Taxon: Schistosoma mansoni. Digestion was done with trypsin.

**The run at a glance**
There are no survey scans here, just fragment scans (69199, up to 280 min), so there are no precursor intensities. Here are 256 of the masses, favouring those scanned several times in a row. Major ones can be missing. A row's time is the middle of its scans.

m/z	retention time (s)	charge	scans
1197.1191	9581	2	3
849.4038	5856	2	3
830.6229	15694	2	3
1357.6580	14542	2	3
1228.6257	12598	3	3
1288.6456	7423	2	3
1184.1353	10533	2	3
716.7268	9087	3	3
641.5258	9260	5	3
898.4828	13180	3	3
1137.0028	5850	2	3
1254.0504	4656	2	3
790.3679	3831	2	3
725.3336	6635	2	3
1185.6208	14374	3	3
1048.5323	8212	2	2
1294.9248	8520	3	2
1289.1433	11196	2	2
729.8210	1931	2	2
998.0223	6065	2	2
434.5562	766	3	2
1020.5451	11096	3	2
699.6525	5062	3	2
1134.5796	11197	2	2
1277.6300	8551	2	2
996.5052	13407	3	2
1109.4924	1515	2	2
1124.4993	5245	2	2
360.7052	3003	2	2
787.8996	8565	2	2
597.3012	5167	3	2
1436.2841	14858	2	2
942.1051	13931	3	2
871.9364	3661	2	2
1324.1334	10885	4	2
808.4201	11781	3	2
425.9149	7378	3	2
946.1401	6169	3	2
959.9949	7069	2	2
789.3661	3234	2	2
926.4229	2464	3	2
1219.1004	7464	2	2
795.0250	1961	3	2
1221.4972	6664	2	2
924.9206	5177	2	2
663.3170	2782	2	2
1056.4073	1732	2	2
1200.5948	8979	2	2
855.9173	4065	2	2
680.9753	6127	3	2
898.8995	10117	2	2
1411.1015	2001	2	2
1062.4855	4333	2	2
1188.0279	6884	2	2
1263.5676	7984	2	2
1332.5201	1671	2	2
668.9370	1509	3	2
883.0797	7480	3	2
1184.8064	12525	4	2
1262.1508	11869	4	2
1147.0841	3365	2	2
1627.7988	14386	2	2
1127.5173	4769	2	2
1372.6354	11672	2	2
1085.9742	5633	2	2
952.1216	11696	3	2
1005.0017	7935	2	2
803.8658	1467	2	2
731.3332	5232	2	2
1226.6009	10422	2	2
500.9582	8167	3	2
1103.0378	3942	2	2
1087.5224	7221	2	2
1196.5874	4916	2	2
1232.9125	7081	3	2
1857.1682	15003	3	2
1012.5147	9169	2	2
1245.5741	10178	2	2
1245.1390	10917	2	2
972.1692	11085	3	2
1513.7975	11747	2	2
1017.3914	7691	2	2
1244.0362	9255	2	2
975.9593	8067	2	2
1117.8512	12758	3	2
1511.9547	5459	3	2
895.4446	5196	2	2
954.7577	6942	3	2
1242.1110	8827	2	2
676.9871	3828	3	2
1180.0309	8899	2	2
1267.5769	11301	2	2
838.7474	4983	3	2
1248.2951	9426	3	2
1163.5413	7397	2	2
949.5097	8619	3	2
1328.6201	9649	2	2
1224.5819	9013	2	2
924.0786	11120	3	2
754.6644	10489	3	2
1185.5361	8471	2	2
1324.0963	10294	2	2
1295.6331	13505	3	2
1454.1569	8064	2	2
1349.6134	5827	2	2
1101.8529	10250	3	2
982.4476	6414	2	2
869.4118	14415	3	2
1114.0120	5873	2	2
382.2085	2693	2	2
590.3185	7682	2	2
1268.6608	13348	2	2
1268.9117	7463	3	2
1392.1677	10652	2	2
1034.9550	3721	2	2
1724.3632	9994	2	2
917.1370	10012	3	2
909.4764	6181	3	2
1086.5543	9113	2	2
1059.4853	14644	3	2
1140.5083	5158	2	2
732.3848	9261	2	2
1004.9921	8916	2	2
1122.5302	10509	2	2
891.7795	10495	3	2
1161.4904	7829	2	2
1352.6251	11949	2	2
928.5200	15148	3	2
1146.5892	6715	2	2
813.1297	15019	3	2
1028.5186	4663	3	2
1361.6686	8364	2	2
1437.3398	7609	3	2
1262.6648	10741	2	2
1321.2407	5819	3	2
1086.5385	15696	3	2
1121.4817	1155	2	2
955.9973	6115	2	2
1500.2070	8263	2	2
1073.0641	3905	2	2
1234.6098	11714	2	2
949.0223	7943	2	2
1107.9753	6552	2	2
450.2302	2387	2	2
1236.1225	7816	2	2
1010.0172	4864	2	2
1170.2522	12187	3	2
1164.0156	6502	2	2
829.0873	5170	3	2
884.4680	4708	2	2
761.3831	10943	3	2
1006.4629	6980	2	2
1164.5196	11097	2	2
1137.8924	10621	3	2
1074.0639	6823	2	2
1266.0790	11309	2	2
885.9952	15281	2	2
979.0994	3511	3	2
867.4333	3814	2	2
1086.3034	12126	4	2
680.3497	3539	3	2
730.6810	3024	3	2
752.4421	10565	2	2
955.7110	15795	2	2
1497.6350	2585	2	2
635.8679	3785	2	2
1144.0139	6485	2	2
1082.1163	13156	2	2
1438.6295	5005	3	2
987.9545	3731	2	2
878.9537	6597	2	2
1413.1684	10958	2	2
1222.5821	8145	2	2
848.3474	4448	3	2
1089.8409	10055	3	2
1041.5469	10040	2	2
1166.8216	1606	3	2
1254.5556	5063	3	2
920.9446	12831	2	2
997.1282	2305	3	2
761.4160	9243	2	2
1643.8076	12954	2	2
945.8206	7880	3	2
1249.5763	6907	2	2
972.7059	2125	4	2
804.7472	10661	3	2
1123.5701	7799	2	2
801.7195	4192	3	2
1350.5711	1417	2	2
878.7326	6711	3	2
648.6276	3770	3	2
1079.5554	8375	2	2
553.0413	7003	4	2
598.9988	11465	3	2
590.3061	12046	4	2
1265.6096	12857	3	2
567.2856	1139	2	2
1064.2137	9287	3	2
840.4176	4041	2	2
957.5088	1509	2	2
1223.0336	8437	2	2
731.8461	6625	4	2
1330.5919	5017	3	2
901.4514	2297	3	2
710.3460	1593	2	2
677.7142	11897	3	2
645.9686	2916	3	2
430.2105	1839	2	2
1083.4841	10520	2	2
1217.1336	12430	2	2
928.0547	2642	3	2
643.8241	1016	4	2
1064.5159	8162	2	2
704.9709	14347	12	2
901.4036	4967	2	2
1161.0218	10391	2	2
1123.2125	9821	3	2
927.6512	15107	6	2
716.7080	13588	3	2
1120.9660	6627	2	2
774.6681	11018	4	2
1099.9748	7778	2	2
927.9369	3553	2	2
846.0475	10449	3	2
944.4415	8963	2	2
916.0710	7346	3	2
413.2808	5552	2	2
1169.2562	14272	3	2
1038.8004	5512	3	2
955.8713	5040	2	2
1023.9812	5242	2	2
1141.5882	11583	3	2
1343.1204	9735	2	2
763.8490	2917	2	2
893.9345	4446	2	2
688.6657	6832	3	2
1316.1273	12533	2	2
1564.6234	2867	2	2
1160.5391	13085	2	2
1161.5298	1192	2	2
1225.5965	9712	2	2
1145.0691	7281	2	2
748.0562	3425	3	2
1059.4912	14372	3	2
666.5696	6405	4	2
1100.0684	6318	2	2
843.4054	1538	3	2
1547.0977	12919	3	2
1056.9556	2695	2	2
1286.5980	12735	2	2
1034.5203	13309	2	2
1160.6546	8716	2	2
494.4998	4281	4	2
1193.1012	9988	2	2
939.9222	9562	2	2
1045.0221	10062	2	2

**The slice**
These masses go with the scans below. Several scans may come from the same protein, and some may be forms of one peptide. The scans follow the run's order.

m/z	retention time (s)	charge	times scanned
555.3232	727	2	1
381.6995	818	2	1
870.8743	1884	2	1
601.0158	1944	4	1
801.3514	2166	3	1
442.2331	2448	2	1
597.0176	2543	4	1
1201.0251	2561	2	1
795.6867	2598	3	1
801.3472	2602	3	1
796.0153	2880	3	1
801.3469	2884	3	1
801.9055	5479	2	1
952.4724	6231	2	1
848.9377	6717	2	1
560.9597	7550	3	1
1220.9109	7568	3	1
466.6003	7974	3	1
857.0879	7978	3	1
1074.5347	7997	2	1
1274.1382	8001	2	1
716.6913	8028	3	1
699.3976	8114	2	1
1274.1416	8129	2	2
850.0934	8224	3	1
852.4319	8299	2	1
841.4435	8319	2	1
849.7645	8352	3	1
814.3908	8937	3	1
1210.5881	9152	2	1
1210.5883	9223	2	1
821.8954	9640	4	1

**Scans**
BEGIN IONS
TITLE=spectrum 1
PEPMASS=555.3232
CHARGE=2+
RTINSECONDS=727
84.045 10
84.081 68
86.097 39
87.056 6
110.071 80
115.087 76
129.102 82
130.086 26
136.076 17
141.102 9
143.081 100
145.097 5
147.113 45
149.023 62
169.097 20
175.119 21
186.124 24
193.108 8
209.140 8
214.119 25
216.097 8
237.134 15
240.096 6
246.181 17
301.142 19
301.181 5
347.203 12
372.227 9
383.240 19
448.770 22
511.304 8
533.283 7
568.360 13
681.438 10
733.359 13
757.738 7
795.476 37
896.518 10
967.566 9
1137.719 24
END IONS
First choice: AAATNIK(+57.02)HVK
Match confidence: 70%
Interpreted peaks: {"b2": 143.081, "y1-H2O": 129.102, "imm. H": 110.071, "a2": 115.087, "imm. K-NH3": 84.081, "y1": 147.113, "imm. L/I": 86.097, "y6": 795.476, "y1-NH3": 130.086, "b3": 214.119, "a3": 186.124, "y7++": 448.770, "y3": 383.240, "y2": 246.181, "internal HV": 237.134, "y4": 568.360, "y5": 681.438, "y7": 896.518, "y8": 967.566, "internal TN": 216.097, "internal HV-CO": 209.140, "imm. N": 87.056}

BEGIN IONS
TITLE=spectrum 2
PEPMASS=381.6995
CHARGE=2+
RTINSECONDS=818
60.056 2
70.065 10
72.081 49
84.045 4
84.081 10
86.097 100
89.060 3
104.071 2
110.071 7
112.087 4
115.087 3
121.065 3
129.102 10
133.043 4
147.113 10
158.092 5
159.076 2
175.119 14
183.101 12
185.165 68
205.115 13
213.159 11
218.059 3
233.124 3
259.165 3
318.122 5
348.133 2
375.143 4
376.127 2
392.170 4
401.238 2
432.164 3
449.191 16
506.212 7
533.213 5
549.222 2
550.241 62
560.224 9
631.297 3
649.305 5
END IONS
First choice: LVTGGC(+57.02)R
Match confidence: 99%
Interpreted peaks: {"imm. L/I": 86.097, "a2": 185.165, "y5": 550.241, "imm. V": 72.081, "y4": 449.191, "y1": 175.119, "b2": 213.159, "y2-NH3": 318.122, "y1-NH3": 158.092, "y5-NH3": 533.213, "y6": 649.305, "imm. R-NH3": 112.087, "y3-NH3": 375.143, "imm. C(cam)": 133.043, "y3": 392.170, "y4-NH3": 432.164, "internal GC(+57.02)": 218.059, "y6-H2O": 631.297, "internal TGGC(+57.02)": 376.127, "internal TG": 159.076}

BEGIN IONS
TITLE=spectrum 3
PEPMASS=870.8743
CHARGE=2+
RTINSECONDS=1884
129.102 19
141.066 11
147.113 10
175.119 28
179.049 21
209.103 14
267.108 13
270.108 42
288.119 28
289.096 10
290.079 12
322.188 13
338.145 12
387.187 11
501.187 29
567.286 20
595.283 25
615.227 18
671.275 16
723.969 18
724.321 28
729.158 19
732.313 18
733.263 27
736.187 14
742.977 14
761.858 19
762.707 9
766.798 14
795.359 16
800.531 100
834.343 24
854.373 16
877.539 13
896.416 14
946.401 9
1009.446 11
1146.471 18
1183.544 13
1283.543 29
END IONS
First choice: ASEVAHEATMVNHGQC(+57.02)
Match confidence: 99%
Interpreted peaks: {"b3-H2O": 270.108, "y4": 501.187, "y11": 1283.543, "b7": 724.321, "b3": 288.119, "b6": 595.283, "y1": 179.049, "a6": 567.286, "y10": 1146.471, "y5": 615.227, "b8": 795.359, "b9": 896.416, "internal AH": 209.103, "internal HE": 267.108, "y2-NH3": 290.079, "internal AHE": 338.145, "b2-H2O": 141.066, "b4": 387.187, "b10-H2O": 1009.446, "y2-H2O": 289.096, "y8": 946.401}

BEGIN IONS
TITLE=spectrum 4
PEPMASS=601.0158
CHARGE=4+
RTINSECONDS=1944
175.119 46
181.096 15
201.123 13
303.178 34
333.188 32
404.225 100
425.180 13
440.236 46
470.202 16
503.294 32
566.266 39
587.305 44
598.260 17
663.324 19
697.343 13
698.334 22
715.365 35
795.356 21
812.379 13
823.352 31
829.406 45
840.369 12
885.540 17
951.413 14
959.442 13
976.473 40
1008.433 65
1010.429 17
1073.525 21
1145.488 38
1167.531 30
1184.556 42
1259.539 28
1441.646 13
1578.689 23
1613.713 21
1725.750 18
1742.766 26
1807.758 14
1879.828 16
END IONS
First choice: ASEVAHEATM(+15.99)VNHGQC(+57.02)C(+57.02)VAGTR
Match confidence: 99%
Interpreted peaks: {"y4": 404.225, "y9": 1008.433, "y1": 175.119, "y10": 1145.488, "y3": 333.188, "y5": 503.294, "y7": 823.352, "y11": 1259.539, "y16-CH4SO": 1742.766, "b15": 1578.689, "b8": 795.356, "y6": 663.324, "y17-CH4SO": 1879.828, "y8": 951.413, "y13-CH4SO": 1441.646}

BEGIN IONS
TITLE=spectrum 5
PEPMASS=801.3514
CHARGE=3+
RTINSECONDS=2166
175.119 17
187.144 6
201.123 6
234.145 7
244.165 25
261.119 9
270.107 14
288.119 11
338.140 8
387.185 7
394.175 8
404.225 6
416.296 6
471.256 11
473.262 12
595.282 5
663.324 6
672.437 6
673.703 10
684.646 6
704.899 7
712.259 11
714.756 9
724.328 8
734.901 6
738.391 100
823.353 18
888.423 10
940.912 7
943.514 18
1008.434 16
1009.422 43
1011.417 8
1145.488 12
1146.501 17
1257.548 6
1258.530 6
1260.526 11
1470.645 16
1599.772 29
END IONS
Against scan 4, the neutral mass is about 1.00 Da heavier. Recurring here: scan 4's y1, y4, y6, y7, y9 and y10. Moved by the same mass: scan 4's y11 to 1260.526.
First choice: ASEVAHEATM(+15.99)VN(+0.98)HGQC(+57.02)C(+57.02)VAGTR
Match confidence: 75%
Could also be: ASEVAHEATM(+15.99)VNHGQC(+57.02)C(+57.02)VAGTR selected as M+1, probability 20%
The extra dalton could be deamidation or an isotope peak.
Interpreted peaks (best match): {"y7": 823.353, "y1": 175.119, "y9": 1008.434, "b3-H2O": 270.107, "y10": 1145.488, "b3": 288.119, "y11": 1260.526, "b7": 724.328, "b4": 387.185, "y4": 404.225, "b12": 1257.548, "y6": 663.324, "b6": 595.282}

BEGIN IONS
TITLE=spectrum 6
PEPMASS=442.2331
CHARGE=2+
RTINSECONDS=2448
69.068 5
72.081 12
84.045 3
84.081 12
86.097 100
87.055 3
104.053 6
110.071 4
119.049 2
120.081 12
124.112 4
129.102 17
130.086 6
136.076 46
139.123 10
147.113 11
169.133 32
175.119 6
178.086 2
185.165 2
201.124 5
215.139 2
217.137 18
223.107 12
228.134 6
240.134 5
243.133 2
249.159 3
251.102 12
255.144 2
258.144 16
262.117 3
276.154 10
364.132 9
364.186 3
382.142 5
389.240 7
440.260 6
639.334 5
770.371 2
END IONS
First choice: IMSYIEK
Match confidence: 99%
Interpreted peaks: {"imm. L/I": 86.097, "imm. Y": 136.076, "a2": 217.137, "y1-H2O": 129.102, "y2-H2O": 258.144, "internal SY": 251.102, "internal SY-CO": 223.107, "imm. K-NH3": 84.081, "y1": 147.113, "y2": 276.154, "internal MSY-H2O": 364.132, "y3": 389.240, "imm. M": 104.053, "y1-NH3": 130.086, "y5": 639.334, "internal MSY": 382.142, "internal SYI": 364.186, "imm. E-H2O": 84.045, "internal IE-CO": 215.139, "internal IE": 243.133, "y6": 770.371}

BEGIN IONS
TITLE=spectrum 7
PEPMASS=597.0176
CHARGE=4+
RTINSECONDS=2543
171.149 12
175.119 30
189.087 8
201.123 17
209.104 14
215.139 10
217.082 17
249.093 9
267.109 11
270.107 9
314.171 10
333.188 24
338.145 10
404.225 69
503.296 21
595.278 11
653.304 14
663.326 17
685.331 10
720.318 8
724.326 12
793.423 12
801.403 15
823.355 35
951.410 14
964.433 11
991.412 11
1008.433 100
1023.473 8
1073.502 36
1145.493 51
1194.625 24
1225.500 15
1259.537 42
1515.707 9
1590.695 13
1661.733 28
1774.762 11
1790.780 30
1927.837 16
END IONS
Relative to scan 4, the neutral mass is about 15.99 Da lighter. Shared peaks include that scan's y4, y5, y6, y7, y8, y9, y10 and y11.
First choice: ASEVAHEATMVNHGQC(+57.02)C(+57.02)VAGTR
Match confidence: 99%
Interpreted peaks: {"y9": 1008.433, "y4": 404.225, "y10": 1145.493, "y11": 1259.537, "y7": 823.355, "y16": 1790.780, "y1": 175.119, "y15": 1661.733, "y3": 333.188, "y5": 503.296, "internal SE": 217.082, "y6": 663.326, "y17": 1927.837, "y8": 951.410, "internal AH": 209.104, "y14": 1590.695, "b7": 724.326, "b6": 595.278, "internal HE": 267.109, "y17++": 964.433, "b18++": 991.412, "internal AHE": 338.145, "b3-H2O": 270.107, "internal SE-CO": 189.087}

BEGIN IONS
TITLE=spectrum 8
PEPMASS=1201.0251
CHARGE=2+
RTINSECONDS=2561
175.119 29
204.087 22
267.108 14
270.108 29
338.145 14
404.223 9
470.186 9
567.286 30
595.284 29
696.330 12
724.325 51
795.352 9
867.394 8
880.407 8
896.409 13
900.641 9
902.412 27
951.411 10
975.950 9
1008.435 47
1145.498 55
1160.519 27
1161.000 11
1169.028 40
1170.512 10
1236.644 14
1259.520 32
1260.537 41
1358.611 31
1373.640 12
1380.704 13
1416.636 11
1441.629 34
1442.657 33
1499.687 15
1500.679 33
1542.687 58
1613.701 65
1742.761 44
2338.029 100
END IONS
The same neutral mass as scan 4, at another charge, but 10 min later. The peaks in common include scan 4's b8, y1, y4, y8, y9, y10 and y11.
First choice: ASEVAHEATM(+15.99)VNHGQC(+57.02)C(+57.02)VAGTR
Match confidence: 99%
Interpreted peaks: {"y14-CH4SO": 1542.687, "y10": 1145.498, "b7": 724.325, "y9": 1008.435, "y16-CH4SO": 1742.761, "prec-CH4SO++": 1169.028, "y11": 1259.520, "y12": 1358.611, "a6": 567.286, "b6": 595.284, "b3-H2O": 270.108, "y1": 175.119, "internal AHE": 338.145, "b9": 896.409, "a7": 696.330, "y8": 951.411, "b8": 795.352, "y4": 404.223}

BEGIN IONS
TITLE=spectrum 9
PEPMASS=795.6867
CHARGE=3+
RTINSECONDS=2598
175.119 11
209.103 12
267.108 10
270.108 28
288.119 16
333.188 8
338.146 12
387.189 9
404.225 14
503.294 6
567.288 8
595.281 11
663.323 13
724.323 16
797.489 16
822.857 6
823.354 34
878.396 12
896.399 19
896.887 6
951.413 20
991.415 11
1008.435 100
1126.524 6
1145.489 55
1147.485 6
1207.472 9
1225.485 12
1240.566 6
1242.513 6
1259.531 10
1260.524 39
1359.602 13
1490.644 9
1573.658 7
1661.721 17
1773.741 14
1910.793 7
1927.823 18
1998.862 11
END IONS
Same neutral mass as scan 7, at another charge. Shared peaks include that scan's y6, y7, y8, y9, y10, y11, y15 and y17.
First choice: ASEVAHEATMVNHGQC(+57.02)C(+57.02)VAGTR
Match confidence: 99%
Interpreted peaks: {"y9": 1008.435, "y10": 1145.489, "y7": 823.354, "b3-H2O": 270.108, "y8": 951.413, "b9": 896.399, "y17": 1927.823, "y15": 1661.721, "b3": 288.119, "b7": 724.323, "y16-NH3": 1773.741, "y4": 404.225, "b13-H2O": 1359.602, "y6": 663.323, "internal AH": 209.103, "internal AHE": 338.146, "b9-H2O": 878.396, "b18++": 991.415, "y1": 175.119, "y18": 1998.862, "b6": 595.281, "internal HE": 267.108, "y11": 1259.531, "b4": 387.189, "y3": 333.188, "a6": 567.288, "y17-NH3": 1910.793, "y14-NH3": 1573.658, "b12": 1240.566, "b11": 1126.524, "y11-NH3": 1242.513, "y5": 503.294, "y15-NH3++": 822.857}

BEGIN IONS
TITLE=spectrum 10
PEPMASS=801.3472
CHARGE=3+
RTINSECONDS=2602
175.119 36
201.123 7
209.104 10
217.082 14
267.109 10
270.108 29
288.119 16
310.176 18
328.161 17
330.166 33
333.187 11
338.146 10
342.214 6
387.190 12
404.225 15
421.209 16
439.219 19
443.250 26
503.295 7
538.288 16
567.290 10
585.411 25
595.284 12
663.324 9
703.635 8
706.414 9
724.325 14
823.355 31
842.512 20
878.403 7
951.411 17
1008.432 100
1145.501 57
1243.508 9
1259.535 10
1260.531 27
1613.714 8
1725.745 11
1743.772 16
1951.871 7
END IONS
Compared with scan 8, the neutral mass is about 0.98 Da heavier. Shared peaks include that scan's b6, b7, y1, y4, y8, y9 and y10. Moved by the same mass: that scan's y11 to 1260.531.
First choice: ASEVAHEATM(+15.99)VN(+0.98)HGQC(+57.02)C(+57.02)VAGTR
Match confidence: 60%
Could also be: ASEVAHEATM(+15.99)VNHGQC(+57.02)C(+57.02)VAGTR selected as M+1, probability 35%
The extra dalton could be deamidation or an isotope peak.
Interpreted peaks (best match): {"y9": 1008.432, "y10": 1145.501, "y1": 175.119, "y7": 823.355, "b3-H2O": 270.108, "y11": 1260.531, "y8": 951.411, "b3": 288.119, "y4": 404.225, "b7": 724.325, "internal SE": 217.082, "b6": 595.284, "b4": 387.190, "y3": 333.187, "internal AHE": 338.146, "internal AH": 209.104, "internal HE": 267.109, "a6": 567.290, "y6": 663.324, "y11-NH3": 1243.508, "y5": 503.295, "b9-H2O": 878.403}

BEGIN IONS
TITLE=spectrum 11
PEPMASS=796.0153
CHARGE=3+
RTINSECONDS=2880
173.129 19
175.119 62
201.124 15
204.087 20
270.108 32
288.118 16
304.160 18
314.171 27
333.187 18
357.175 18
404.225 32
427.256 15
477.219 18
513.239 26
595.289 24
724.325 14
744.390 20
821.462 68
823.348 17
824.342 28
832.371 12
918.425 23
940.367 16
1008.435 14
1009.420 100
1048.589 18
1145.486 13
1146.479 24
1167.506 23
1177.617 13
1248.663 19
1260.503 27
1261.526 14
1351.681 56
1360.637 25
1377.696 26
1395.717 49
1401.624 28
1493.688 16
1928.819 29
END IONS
Compared with scan 7, this peptide measures about 0.98 Da heavier. The peaks in common include that scan's b6, b7, y1, y3, y4 and y7. Moved by the same mass: that scan's y9 to 1009.420, y10 to 1146.479, y11 to 1260.503, y17 to 1928.819.
First choice: ASEVAHEATMVNHGQ(+0.98)C(+57.02)C(+57.02)VAGTR
Match confidence: 60%
Could also be: ASEVAHEATMVN(+0.98)HGQC(+57.02)C(+57.02)VAGTR, probability 35%
The site of the modification is ambiguous.
Interpreted peaks (best match): {"y9": 1009.420, "y1": 175.119, "y4": 404.225, "b3-H2O": 270.108, "y17": 1928.819, "y11": 1260.503, "y10": 1146.479, "b6": 595.289, "y3": 333.187, "y7": 823.348, "b3": 288.118, "b7": 724.325}

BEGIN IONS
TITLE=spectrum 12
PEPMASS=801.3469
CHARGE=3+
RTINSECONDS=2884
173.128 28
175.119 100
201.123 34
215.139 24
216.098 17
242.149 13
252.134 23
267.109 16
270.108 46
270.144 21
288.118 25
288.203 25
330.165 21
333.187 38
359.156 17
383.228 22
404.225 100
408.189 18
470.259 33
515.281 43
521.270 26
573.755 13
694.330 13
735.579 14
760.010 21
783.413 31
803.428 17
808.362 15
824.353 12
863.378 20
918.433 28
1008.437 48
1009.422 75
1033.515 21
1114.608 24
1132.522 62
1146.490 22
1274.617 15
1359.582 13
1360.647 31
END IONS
Relative to scan 8, the neutral mass is about 0.98 Da heavier. Recurring here: scan 8's y1 and y4. Shifted by that mass: scan 8's y9 to 1009.422, y10 to 1146.490, y12 to 1359.582.
First choice: ASEVAHEATM(+15.99)VNHGQ(+0.98)C(+57.02)C(+57.02)VAGTR
Match confidence: 60%
Could also be: ASEVAHEATM(+15.99)VN(+0.98)HGQC(+57.02)C(+57.02)VAGTR, probability 5%
The site of the modification is ambiguous.
Interpreted peaks (best match): {"y1": 175.119, "y4": 404.225, "y9": 1009.422, "y18++": 1008.437, "b3-H2O": 270.108, "y3": 333.187, "b3": 288.118, "y10": 1146.490, "y12": 1359.582}

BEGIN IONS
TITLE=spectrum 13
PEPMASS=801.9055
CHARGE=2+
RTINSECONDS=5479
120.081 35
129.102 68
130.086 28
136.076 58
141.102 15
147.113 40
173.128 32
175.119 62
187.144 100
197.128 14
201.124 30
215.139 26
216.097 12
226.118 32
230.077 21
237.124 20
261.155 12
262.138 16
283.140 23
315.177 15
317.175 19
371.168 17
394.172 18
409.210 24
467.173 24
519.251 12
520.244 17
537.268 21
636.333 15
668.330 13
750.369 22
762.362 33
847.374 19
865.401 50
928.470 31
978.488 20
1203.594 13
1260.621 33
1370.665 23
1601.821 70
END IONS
First choice: TIQGPQIDNVQFDK
Match confidence: 99%
Interpreted peaks: {"a2": 187.144, "y1-H2O": 129.102, "y7": 865.401, "y1": 147.113, "imm. F": 120.081, "y11": 1260.621, "internal PQ": 226.118, "y1-NH3": 130.086, "b2": 215.139, "y3": 409.210, "internal QGP": 283.140, "y12-H2O": 1370.665, "y6": 750.369, "y4": 537.268, "internal DN": 230.077, "y8": 978.488, "y4-NH3": 520.244, "y2": 262.138, "y5": 636.333, "b2-H2O": 197.128, "y10": 1203.594, "y4-H2O": 519.251}

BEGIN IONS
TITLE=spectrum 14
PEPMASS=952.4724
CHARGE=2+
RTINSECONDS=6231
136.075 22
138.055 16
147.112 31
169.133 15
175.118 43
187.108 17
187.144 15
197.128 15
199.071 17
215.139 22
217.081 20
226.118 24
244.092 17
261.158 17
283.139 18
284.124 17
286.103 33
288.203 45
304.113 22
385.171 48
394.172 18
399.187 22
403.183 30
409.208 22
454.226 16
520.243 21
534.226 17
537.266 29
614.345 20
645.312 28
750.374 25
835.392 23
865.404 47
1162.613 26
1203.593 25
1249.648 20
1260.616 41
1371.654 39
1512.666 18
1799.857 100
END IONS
Compared with scan 13, the neutral mass is about 301.13 Da heavier. The peaks in common include scan 13's y1, y3, y4, y6, y7, y10 and y11.
First choice: VSDTIQGPQIDNVQFDK
Match confidence: 99%
Interpreted peaks: {"b4-H2O": 385.171, "y7": 865.404, "y11": 1260.616, "y12-NH3": 1371.654, "internal SDT-H2O": 286.103, "y1": 147.112, "b4": 403.183, "y4": 537.266, "y6": 750.374, "y10": 1203.593, "internal SDT": 304.113, "y3": 409.208, "y4-NH3": 520.243, "internal QGP": 283.139, "b3-H2O": 284.124, "b2": 187.108, "internal PQID": 454.226}

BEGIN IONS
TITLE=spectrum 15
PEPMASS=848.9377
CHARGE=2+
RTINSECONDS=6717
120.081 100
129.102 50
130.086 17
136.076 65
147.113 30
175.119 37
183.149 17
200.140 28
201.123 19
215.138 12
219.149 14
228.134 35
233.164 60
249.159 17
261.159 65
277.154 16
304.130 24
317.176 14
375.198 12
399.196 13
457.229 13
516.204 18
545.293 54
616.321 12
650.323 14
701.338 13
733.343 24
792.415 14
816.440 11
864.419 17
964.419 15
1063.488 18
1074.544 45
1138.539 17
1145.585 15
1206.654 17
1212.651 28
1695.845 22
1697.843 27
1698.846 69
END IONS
First choice: IFVQAPIYDQM(+15.99)VEK
Match confidence: 90%
Interpreted peaks: {"imm. F": 120.081, "imm. Y": 136.076, "b2": 261.159, "a2": 233.164, "y1-H2O": 129.102, "y9-CH4SO": 1074.544, "y1": 147.113, "y1-NH3": 130.086, "y9": 1138.539, "y10-CH4SO": 1145.585, "y5": 650.323}

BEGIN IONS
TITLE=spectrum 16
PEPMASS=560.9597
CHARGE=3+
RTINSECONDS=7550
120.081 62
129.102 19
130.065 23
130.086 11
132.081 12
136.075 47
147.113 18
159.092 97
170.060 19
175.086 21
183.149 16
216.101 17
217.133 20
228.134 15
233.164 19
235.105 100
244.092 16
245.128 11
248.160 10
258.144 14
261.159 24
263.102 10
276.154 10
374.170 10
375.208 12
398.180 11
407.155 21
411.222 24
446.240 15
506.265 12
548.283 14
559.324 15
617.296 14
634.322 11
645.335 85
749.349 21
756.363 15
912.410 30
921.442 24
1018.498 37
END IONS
Relative to scan 15, the neutral mass is about 16.00 Da lighter. Recurring here: scan 15's b2 and y1. Shifted by that mass: that scan's y5 to 634.322.
First choice: IFVQAPIYDQMVEK
Match confidence: 99%
Interpreted peaks: {"imm. F": 120.081, "imm. Y": 136.075, "y7": 912.410, "b2": 261.159, "internal YDQ": 407.155, "y6": 749.349, "y1-H2O": 129.102, "a2": 233.164, "y1": 147.113, "internal FVQA": 446.240, "b5": 559.324, "y2-H2O": 258.144, "y5-NH3": 617.296, "y4": 506.265, "y1-NH3": 130.086, "y5": 634.322, "y2": 276.154}

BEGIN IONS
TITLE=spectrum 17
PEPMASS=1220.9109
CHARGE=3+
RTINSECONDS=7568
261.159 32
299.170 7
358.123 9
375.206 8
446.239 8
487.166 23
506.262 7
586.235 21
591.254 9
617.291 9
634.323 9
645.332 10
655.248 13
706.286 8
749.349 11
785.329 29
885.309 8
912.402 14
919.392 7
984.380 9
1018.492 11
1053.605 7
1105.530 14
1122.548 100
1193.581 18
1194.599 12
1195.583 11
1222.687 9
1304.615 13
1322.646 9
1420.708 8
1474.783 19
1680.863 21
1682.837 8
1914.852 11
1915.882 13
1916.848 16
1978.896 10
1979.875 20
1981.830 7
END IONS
Against scan 16, this peptide measures about 1979.85 Da heavier. The peaks in common include that scan's y4, y5, y6 and y7.
First choice: AHEATMVNHGQC(+57.02)C(+57.02)VAGTRIFVQAPIYDQMVEK
Match confidence: 90%
Interpreted peaks: {"y9": 1122.548, "y14": 1680.863, "y10": 1193.581, "y7": 912.402, "y9-NH3": 1105.530, "y11-NH3": 1304.615, "y6": 749.349, "y5-NH3": 617.291, "y5": 634.323, "y12": 1420.708, "internal FVQA": 446.239, "y4": 506.262, "internal VQA": 299.170}

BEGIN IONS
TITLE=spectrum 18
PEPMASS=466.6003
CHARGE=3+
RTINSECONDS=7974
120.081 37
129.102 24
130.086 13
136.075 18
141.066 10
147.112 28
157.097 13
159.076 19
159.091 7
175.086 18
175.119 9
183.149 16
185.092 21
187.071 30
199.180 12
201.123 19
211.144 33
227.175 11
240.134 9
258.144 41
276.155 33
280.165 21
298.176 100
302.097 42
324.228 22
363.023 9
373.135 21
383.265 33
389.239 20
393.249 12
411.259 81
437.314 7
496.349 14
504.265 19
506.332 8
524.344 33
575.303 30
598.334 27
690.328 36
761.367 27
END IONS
First choice: SPLIILADADIEK
Match confidence: 99%
Interpreted peaks: {"b3": 298.176, "b4": 411.259, "internal DAD": 302.097, "y2-H2O": 258.144, "y6": 690.328, "b5": 524.344, "a4": 383.265, "internal PL": 211.144, "y2": 276.155, "y5": 575.303, "internal AD": 187.071, "y1": 147.112, "y7": 761.367, "y1-H2O": 129.102, "internal PLI": 324.228, "internal ADAD": 373.135, "b3-H2O": 280.165, "b2": 185.092, "y3": 389.239, "internal AD-CO": 159.076, "y4": 504.265, "internal PL-CO": 183.149, "a5": 496.349, "y1-NH3": 130.086, "a2": 157.097, "b4-H2O": 393.249, "internal LI-CO": 199.180, "internal LI": 227.175, "b5-H2O": 506.332, "internal PLII": 437.314}

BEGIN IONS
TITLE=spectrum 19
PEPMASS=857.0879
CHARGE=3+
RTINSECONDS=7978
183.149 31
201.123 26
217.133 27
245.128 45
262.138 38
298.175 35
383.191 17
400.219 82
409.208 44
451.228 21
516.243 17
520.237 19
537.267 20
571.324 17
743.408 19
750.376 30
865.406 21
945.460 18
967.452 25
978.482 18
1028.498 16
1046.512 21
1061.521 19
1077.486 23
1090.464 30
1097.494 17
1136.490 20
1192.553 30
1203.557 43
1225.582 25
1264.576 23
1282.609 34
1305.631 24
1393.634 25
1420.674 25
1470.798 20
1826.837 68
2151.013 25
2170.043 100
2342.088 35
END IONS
First choice: none found

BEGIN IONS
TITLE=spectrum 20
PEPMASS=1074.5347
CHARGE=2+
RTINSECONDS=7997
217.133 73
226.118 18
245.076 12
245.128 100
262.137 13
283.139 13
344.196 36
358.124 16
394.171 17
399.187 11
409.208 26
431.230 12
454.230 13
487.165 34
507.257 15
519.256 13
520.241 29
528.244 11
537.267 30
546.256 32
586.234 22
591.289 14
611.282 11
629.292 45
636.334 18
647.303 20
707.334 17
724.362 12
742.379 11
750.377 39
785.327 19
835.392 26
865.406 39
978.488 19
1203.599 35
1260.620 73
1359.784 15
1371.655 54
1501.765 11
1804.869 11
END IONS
Compared with scan 14, the neutral mass is about 244.12 Da heavier. The peaks in common include that scan's y3, y4, y6, y7, y10 and y11. Moved by the same mass: scan 14's b2 to 431.230 (b4 here), b4 to 647.303 (b6 here).
First choice: PFVSDTIQGPQIDNVQFDK
Match confidence: 99%
Interpreted peaks: {"b2": 245.128, "a2": 217.133, "y11": 1260.620, "y12-NH3": 1371.655, "b6-H2O": 629.292, "y7": 865.406, "y6": 750.377, "b3": 344.196, "y10": 1203.599, "b5": 546.256, "y4": 537.267, "y4-NH3": 520.241, "y3": 409.208, "b6": 647.303, "y8": 978.488, "y5": 636.334, "internal PQ": 226.118, "y2": 262.137, "internal PQID": 454.230, "internal QGP": 283.139, "y4-H2O": 519.256, "b4": 431.230, "y13": 1501.765, "y16": 1804.869, "b5-H2O": 528.244, "b7-H2O": 742.379}

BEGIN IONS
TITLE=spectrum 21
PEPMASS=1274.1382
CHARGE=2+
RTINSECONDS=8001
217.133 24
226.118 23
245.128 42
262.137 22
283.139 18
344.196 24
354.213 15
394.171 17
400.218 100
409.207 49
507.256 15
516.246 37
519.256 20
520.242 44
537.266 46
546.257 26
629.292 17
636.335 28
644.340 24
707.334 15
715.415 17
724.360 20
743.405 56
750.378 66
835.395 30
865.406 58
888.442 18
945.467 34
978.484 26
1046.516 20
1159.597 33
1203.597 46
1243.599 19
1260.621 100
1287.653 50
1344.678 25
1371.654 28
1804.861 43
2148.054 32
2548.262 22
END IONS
Relative to scan 20, this peptide measures about 399.21 Da heavier. The peaks in common include scan 20's y4, y5, y6, y7, y8, y10, y11 and y16. Shifted by that mass: scan 20's b2 to 644.340 (b6 here), b3 to 743.405 (b7 here), b5 to 945.467 (b9 here), b6 to 1046.516 (b10 here).
First choice: KVGDPFVSDTIQGPQIDNVQFDK
Match confidence: 99%
Interpreted peaks: {"y11": 1260.621, "b4": 400.218, "y6": 750.378, "y7": 865.406, "b7": 743.405, "b12": 1287.653, "y3": 409.207, "y10": 1203.597, "y4": 537.266, "y4-NH3": 520.242, "y16": 1804.861, "internal PF": 245.128, "b9": 945.467, "b11": 1159.597, "y19": 2148.054, "y5": 636.335, "y12-NH3": 1371.654, "y8": 978.484, "internal PFVSD": 546.257, "b13": 1344.678, "internal PF-CO": 217.133, "internal PFV": 344.196, "b6": 644.340, "internal PQ": 226.118, "y2": 262.137, "b10": 1046.516, "y4-H2O": 519.256, "y11-NH3": 1243.599, "internal QGP": 283.139, "a7": 715.415}

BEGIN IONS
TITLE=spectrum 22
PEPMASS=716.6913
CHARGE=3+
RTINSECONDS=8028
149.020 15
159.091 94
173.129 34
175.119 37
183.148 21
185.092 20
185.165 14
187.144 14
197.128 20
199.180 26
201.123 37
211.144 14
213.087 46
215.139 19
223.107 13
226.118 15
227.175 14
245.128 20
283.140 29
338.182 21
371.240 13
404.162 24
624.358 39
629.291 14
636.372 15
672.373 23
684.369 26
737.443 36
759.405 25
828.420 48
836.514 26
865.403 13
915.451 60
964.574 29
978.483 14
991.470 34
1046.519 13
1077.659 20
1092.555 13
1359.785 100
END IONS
Same neutral mass as scan 20, in a different charge state. Shared peaks include scan 20's b2, y7 and y8.
First choice: PFVSDTIQGPQIDNVQFDK
Match confidence: 60%
Interpreted peaks: {"b2": 245.128, "y8": 978.483, "b6-H2O": 629.291, "y7": 865.403}

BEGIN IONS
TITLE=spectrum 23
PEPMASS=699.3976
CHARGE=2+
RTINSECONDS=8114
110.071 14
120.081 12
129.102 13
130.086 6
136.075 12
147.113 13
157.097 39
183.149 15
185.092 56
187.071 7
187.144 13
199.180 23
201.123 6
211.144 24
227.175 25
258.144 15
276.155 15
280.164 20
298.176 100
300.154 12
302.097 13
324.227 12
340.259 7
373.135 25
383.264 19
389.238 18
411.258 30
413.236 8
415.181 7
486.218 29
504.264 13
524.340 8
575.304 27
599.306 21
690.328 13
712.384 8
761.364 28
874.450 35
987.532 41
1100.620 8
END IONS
The same neutral mass as scan 18, in a different charge state, but 2 min later. Shared peaks include that scan's b5, y1, y2, y3, y4, y5, y6 and y7.
First choice: SPLIILADADIEK
Match confidence: 99%
Interpreted peaks: {"b3": 298.176, "b2": 185.092, "y9": 987.532, "a2": 157.097, "y8": 874.450, "b4": 411.258, "y7": 761.364, "y5": 575.304, "internal ADAD": 373.135, "internal LI": 227.175, "internal PL": 211.144, "internal LI-CO": 199.180, "b3-H2O": 280.164, "a4": 383.264, "y3": 389.238, "y2-H2O": 258.144, "y2": 276.155, "internal PL-CO": 183.149, "y1-H2O": 129.102, "y4": 504.264, "internal DAD": 302.097, "y1": 147.113, "y6": 690.328, "internal PLI": 324.227, "internal LAD": 300.154, "y10": 1100.620, "b5": 524.340, "internal ILAD": 413.236, "internal LII": 340.259, "internal DADI": 415.181, "internal AD": 187.071, "y1-NH3": 130.086}

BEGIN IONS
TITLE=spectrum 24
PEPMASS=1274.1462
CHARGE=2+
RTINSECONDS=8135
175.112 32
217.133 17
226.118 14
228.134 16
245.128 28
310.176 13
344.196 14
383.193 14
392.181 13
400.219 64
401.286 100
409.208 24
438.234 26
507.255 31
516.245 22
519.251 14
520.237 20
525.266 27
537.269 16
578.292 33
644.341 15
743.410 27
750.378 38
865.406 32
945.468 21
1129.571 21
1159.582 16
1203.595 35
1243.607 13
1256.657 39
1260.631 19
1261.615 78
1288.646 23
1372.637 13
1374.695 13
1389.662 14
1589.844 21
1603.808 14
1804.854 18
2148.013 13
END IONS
Same precursor as scan 21, but 2 min later. The peaks in common include scan 21's b7, b9, y3, y4, y6, y7, y10 and y11.
First choice: KVGDPFVSDTIQGPQIDNVQFDK
Match confidence: 90%
Interpreted peaks: {"b4": 400.219, "y6": 750.378, "y10": 1203.595, "y7": 865.406, "b7": 743.410, "y3": 409.208, "b9": 945.468, "y4-NH3": 520.237, "y11": 1260.631, "y4": 537.269, "b6": 644.341, "internal PFV": 344.196, "b4-NH3": 383.193, "y4-H2O": 519.251, "y3-NH3": 392.181, "y11-NH3": 1243.607}

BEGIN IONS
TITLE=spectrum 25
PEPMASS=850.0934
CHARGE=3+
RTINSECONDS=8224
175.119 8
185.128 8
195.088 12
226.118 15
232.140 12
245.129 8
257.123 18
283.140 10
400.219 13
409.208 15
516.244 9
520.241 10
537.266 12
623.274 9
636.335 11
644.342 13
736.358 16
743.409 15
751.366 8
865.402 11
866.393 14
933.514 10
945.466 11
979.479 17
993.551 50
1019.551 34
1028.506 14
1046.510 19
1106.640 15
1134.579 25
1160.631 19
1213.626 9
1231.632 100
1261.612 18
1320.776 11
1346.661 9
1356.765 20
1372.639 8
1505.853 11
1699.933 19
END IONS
Against scan 24, the neutral mass is about 0.98 Da heavier. Recurring here: that scan's b4, b6, b7, b9, y3 and y4. Shifted by that mass: that scan's y6 to 751.366, y7 to 866.393, y11 to 1261.612.
First choice: KVGDPFVSDTIQGPQIDN(+0.98)VQFDK
Match confidence: 99%
Interpreted peaks: {"b10": 1046.510, "y11": 1261.612, "y8": 979.479, "b7": 743.409, "y3": 409.208, "b10-H2O": 1028.506, "y7": 866.393, "b4": 400.219, "b6": 644.342, "y4": 537.266, "y5": 636.335, "b9": 945.466, "y4-NH3": 520.241, "internal QGP": 283.140, "y6": 751.366, "y12-NH3": 1372.639}

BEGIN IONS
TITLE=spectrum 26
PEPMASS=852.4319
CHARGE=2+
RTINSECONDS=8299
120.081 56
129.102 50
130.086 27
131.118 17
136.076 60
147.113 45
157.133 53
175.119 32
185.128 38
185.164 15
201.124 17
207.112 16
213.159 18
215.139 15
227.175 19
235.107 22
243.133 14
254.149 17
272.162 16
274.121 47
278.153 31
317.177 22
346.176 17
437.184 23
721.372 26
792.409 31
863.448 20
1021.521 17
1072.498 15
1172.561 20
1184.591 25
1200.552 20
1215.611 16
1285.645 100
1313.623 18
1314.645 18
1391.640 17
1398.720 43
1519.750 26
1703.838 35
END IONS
First choice: AISFTGSTEVGQLIMK and a sodium ion in place of a proton (+21.982 Da), position not fixed by the fragments
Match confidence: 90%
Interpreted peaks: {"y12": 1285.645, "imm. F": 120.081, "a2": 157.133, "y1-H2O": 129.102, "y1": 147.113, "b2": 185.128, "y2": 278.153, "y1-NH3": 130.086, "y14": 1519.750, "y11": 1184.591, "internal SF": 235.107, "b12": 1200.552, "a12": 1172.561, "internal LI": 227.175, "b13": 1313.623, "internal IS": 201.124, "b3-H2O": 254.149, "internal SF-CO": 207.112, "b3": 272.162, "b11": 1072.498}

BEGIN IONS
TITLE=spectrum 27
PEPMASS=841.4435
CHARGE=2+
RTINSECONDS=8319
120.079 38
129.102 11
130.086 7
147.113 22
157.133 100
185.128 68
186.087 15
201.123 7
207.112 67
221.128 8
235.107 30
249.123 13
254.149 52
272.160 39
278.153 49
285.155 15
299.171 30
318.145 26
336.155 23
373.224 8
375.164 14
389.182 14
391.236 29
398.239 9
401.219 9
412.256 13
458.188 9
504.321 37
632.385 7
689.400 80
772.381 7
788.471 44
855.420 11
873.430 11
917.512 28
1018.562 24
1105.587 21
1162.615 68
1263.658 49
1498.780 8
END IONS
Compared with scan 26, the neutral mass is about 21.98 Da lighter. Recurring here: that scan's b2, b3, y1 and y2. Shifted by that mass: scan 26's y11 to 1162.615, y12 to 1263.658.
First choice: AISFTGSTEVGQLIMK
Match confidence: 99%
Interpreted peaks: {"a2": 157.133, "y6": 689.400, "b2": 185.128, "y11": 1162.615, "internal SF-CO": 207.112, "b3-H2O": 254.149, "y2": 278.153, "y12": 1263.658, "y7": 788.471, "b3": 272.160, "imm. F": 120.079, "y4": 504.321, "internal SF": 235.107, "internal GQL": 299.171, "y3": 391.236, "y8": 917.512, "internal SFT-H2O": 318.145, "y9": 1018.562, "internal SFT": 336.155, "y1": 147.113, "y10": 1105.587, "internal GQ": 186.087, "internal VGQ": 285.155, "internal FT": 249.123, "internal GQLI": 412.256, "y1-H2O": 129.102, "internal VGQL": 398.239, "b4-H2O": 401.219, "internal FT-CO": 221.128, "y3-H2O": 373.224, "internal IS": 201.123, "y1-NH3": 130.086, "y5": 632.385}

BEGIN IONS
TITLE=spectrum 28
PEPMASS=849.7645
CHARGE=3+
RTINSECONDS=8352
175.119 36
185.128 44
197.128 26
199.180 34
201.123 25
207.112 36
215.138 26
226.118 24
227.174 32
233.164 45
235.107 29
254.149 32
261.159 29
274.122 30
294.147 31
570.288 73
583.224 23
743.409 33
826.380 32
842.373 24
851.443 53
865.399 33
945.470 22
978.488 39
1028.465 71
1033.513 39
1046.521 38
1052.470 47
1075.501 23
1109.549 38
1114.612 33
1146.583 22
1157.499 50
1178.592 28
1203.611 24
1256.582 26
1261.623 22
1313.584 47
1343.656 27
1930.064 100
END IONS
Same neutral mass as scan 24, at another charge, but 4 min later. The peaks in common include scan 24's b7, b9, y7 and y10.
First choice: KVGDPFVSDTIQGPQIDNVQFDK
Match confidence: 90%
Interpreted peaks: {"y8": 978.488, "b10": 1046.521, "b7": 743.409, "y7": 865.399, "y10": 1203.611, "b9": 945.470}

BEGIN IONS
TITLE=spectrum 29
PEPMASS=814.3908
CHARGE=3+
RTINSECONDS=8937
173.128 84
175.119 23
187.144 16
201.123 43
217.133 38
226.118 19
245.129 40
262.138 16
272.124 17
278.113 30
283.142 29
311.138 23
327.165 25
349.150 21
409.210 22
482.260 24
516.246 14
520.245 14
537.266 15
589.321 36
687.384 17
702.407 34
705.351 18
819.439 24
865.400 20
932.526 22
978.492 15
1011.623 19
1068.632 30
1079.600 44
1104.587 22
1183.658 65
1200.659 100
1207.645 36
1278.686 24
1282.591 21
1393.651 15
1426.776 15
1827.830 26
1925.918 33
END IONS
First choice: VGDPFVSDTIQGPQIDNVQFDK + a sodium ion in place of a proton (+21.982 Da) (site open)
Match confidence: 40%
Interpreted peaks: {"y17": 1925.918, "y3": 409.210, "y7": 865.400, "b3": 272.124, "y2": 262.138, "y8": 978.492, "y4": 537.266, "y4-NH3": 520.245, "b5": 516.246}

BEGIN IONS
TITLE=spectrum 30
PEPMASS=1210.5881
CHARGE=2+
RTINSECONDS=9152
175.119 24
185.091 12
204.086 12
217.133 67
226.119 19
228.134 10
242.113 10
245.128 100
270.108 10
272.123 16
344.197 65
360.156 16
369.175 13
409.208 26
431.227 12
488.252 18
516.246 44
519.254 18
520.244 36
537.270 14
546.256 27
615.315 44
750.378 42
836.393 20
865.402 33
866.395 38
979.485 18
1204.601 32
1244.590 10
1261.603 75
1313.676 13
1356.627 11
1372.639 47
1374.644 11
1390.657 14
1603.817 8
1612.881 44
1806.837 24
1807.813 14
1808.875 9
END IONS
Compared with scan 25, the neutral mass is about 128.10 Da lighter. Shared peaks include scan 25's y3, y4 and y11. Shifted by that mass: that scan's b4 to 272.123 (b3 here), b6 to 516.246 (b5 here), b7 to 615.315 (b6 here).
First choice: VGDPFVSDTIQGPQ(+0.98)IDNVQFDK
Match confidence: 70%
Could also be: VGDPFVSDTIQGPQIDN(+0.98)VQFDK, probability 10%
The site of the modification is ambiguous.
Interpreted peaks (best match): {"internal PF": 245.128, "y11": 1261.603, "internal PF-CO": 217.133, "internal PFV": 344.197, "y12-NH3": 1372.639, "b5": 516.246, "b6": 615.315, "y6": 750.378, "y4-NH3": 520.244, "y7": 865.402, "y10": 1204.601, "internal PFVSD": 546.256, "y3": 409.208, "a5": 488.252, "y4-H2O": 519.254, "b3": 272.123, "internal DPF": 360.156, "y4": 537.270, "b4": 369.175, "internal PFVS": 431.227, "internal VQ": 228.134, "internal GDP": 270.108, "y11-NH3": 1244.590, "y14": 1603.817}

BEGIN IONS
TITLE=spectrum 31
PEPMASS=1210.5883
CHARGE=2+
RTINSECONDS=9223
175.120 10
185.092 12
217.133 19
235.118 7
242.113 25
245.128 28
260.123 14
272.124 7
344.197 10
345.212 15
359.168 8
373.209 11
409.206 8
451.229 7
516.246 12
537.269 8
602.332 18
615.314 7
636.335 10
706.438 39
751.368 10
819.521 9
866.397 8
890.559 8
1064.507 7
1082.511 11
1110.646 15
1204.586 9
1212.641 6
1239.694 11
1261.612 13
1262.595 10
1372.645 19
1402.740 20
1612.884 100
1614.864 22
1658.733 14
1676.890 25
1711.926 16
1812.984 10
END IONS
Relative to scan 25, the neutral mass is about 128.10 Da lighter. Shared peaks include that scan's y3, y4, y5, y6, y7 and y11. Moved by the same mass: scan 25's b4 to 272.124 (b3 here), b6 to 516.246 (b5 here), b7 to 615.314 (b6 here).
First choice: VGDPFVSDTIQGPQIDN(+0.98)VQFDK
Match confidence: 90%
Interpreted peaks: {"y12-NH3": 1372.645, "y11": 1261.612, "b5": 516.246, "y6": 751.368, "y5": 636.335, "y10": 1204.586, "y7": 866.397, "y4": 537.269, "y3": 409.206, "b3": 272.124, "b6": 615.314}

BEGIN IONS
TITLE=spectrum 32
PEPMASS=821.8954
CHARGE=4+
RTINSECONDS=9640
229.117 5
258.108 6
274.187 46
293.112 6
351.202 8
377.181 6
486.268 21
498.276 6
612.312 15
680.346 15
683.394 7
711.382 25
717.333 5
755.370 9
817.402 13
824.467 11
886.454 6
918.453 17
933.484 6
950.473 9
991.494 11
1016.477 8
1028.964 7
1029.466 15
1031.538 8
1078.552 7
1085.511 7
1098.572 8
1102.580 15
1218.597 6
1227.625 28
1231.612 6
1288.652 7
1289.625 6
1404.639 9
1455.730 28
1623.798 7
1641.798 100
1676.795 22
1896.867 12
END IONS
First choice: EAGFPPGVFNVIC(+57.02)GYGETTGEALTHH(+57.02)PDVR
Match confidence: 90%
Interpreted peaks: {"y2": 274.187, "y15": 1676.795, "y4": 486.268, "y7": 918.453, "y5": 680.346, "internal PPGVFN": 612.312, "y18++ isotope": 1029.466, "y9": 1102.580, "y6": 817.402, "y17": 1896.867, "b8": 755.370, "b10": 1016.477, "internal PPGV": 351.202, "y8": 1031.538, "y18++": 1028.964, "y19++": 1085.511, "y11": 1288.652, "b3": 258.108, "y10": 1231.612}

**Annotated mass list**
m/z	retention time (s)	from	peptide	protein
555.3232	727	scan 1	AAATNIK(+57.02)HVK (uncertain)	Aldehyde dehydrogenase,putative (G4LWI3), if the peptide is right
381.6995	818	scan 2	LVTGGC(+57.02)R	Aldehyde dehydrogenase,putative (G4LWI3)
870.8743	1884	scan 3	ASEVAHEATMVNHGQC(+57.02)	Aldehyde dehydrogenase,putative (G4LWI3)
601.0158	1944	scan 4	ASEVAHEATM(+15.99)VNHGQC(+57.02)C(+57.02)VAGTR	Aldehyde dehydrogenase,putative (G4LWI3)
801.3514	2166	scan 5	ASEVAHEATM(+15.99)VN(+0.98)HGQC(+57.02)C(+57.02)VAGTR (uncertain)	Aldehyde dehydrogenase,putative (G4LWI3)
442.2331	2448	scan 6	IMSYIEK	Aldehyde dehydrogenase,putative (G4LWI3)
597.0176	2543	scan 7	ASEVAHEATMVNHGQC(+57.02)C(+57.02)VAGTR	Aldehyde dehydrogenase,putative (G4LWI3)
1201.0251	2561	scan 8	ASEVAHEATM(+15.99)VNHGQC(+57.02)C(+57.02)VAGTR	Aldehyde dehydrogenase,putative (G4LWI3)
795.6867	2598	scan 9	ASEVAHEATMVNHGQC(+57.02)C(+57.02)VAGTR	Aldehyde dehydrogenase,putative (G4LWI3)
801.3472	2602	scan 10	ASEVAHEATM(+15.99)VN(+0.98)HGQC(+57.02)C(+57.02)VAGTR (uncertain)	Aldehyde dehydrogenase,putative (G4LWI3)
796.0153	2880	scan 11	ASEVAHEATMVNHGQ(+0.98)C(+57.02)C(+57.02)VAGTR (site uncertain)	Aldehyde dehydrogenase,putative (G4LWI3)
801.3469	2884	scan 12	ASEVAHEATM(+15.99)VNHGQ(+0.98)C(+57.02)C(+57.02)VAGTR (uncertain)	Aldehyde dehydrogenase,putative (G4LWI3), if the peptide is right
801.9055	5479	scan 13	TIQGPQIDNVQFDK	Aldehyde dehydrogenase,putative (G4LWI3)
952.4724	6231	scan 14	VSDTIQGPQIDNVQFDK	Aldehyde dehydrogenase,putative (G4LWI3)
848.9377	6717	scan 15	IFVQAPIYDQM(+15.99)VEK	Aldehyde dehydrogenase,putative (G4LWI3)
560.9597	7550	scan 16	IFVQAPIYDQMVEK	Aldehyde dehydrogenase,putative (G4LWI3)
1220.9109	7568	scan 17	AHEATMVNHGQC(+57.02)C(+57.02)VAGTRIFVQAPIYDQMVEK	Aldehyde dehydrogenase,putative (G4LWI3)
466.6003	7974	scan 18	SPLIILADADIEK	Aldehyde dehydrogenase,putative (G4LWI3)
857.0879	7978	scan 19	unknown	-
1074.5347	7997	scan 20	PFVSDTIQGPQIDNVQFDK	Aldehyde dehydrogenase,putative (G4LWI3)
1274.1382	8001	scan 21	KVGDPFVSDTIQGPQIDNVQFDK	Aldehyde dehydrogenase,putative (G4LWI3)
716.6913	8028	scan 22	PFVSDTIQGPQIDNVQFDK (uncertain)	Aldehyde dehydrogenase,putative (G4LWI3), if the peptide is right
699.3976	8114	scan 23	SPLIILADADIEK	Aldehyde dehydrogenase,putative (G4LWI3)
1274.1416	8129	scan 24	KVGDPFVSDTIQGPQIDNVQFDK	Aldehyde dehydrogenase,putative (G4LWI3)
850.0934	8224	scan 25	KVGDPFVSDTIQGPQIDN(+0.98)VQFDK	Aldehyde dehydrogenase,putative (G4LWI3)
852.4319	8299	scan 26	AISFTGSTEVGQLIMK, carrying a sodium ion in place of a proton (+21.982 Da) at an undetermined site	Aldehyde dehydrogenase,putative (G4LWI3)
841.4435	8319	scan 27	AISFTGSTEVGQLIMK	Aldehyde dehydrogenase,putative (G4LWI3)
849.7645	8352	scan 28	KVGDPFVSDTIQGPQIDNVQFDK	Aldehyde dehydrogenase,putative (G4LWI3)
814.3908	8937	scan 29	VGDPFVSDTIQGPQIDNVQFDK + a sodium ion in place of a proton (+21.982 Da) (site open) (only a guess)	Aldehyde dehydrogenase,putative (G4LWI3), if the peptide is right
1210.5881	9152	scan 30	VGDPFVSDTIQGPQ(+0.98)IDNVQFDK (uncertain)	Aldehyde dehydrogenase,putative (G4LWI3), if the peptide is right
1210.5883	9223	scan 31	VGDPFVSDTIQGPQIDN(+0.98)VQFDK	Aldehyde dehydrogenase,putative (G4LWI3)
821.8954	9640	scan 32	EAGFPPGVFNVIC(+57.02)GYGETTGEALTHH(+57.02)PDVR	Aldehyde dehydrogenase,putative (G4LWI3)

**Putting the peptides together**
- Scans 2, 3, 4, 5, 6, 7, 8, 9, 10, 11, 13, 14, 15, 16, 17, 18, 20, 21, 23, 24, 25, 26, 27, 28, 31 and 32: 14 peptides of Aldehyde dehydrogenase,putative (G4LWI3). These scans cover residues 202-247, 264-312, 321-350 and 358-364 of its 491 residues. Scans 1, 12, 22, 29 and 30 may belong here too.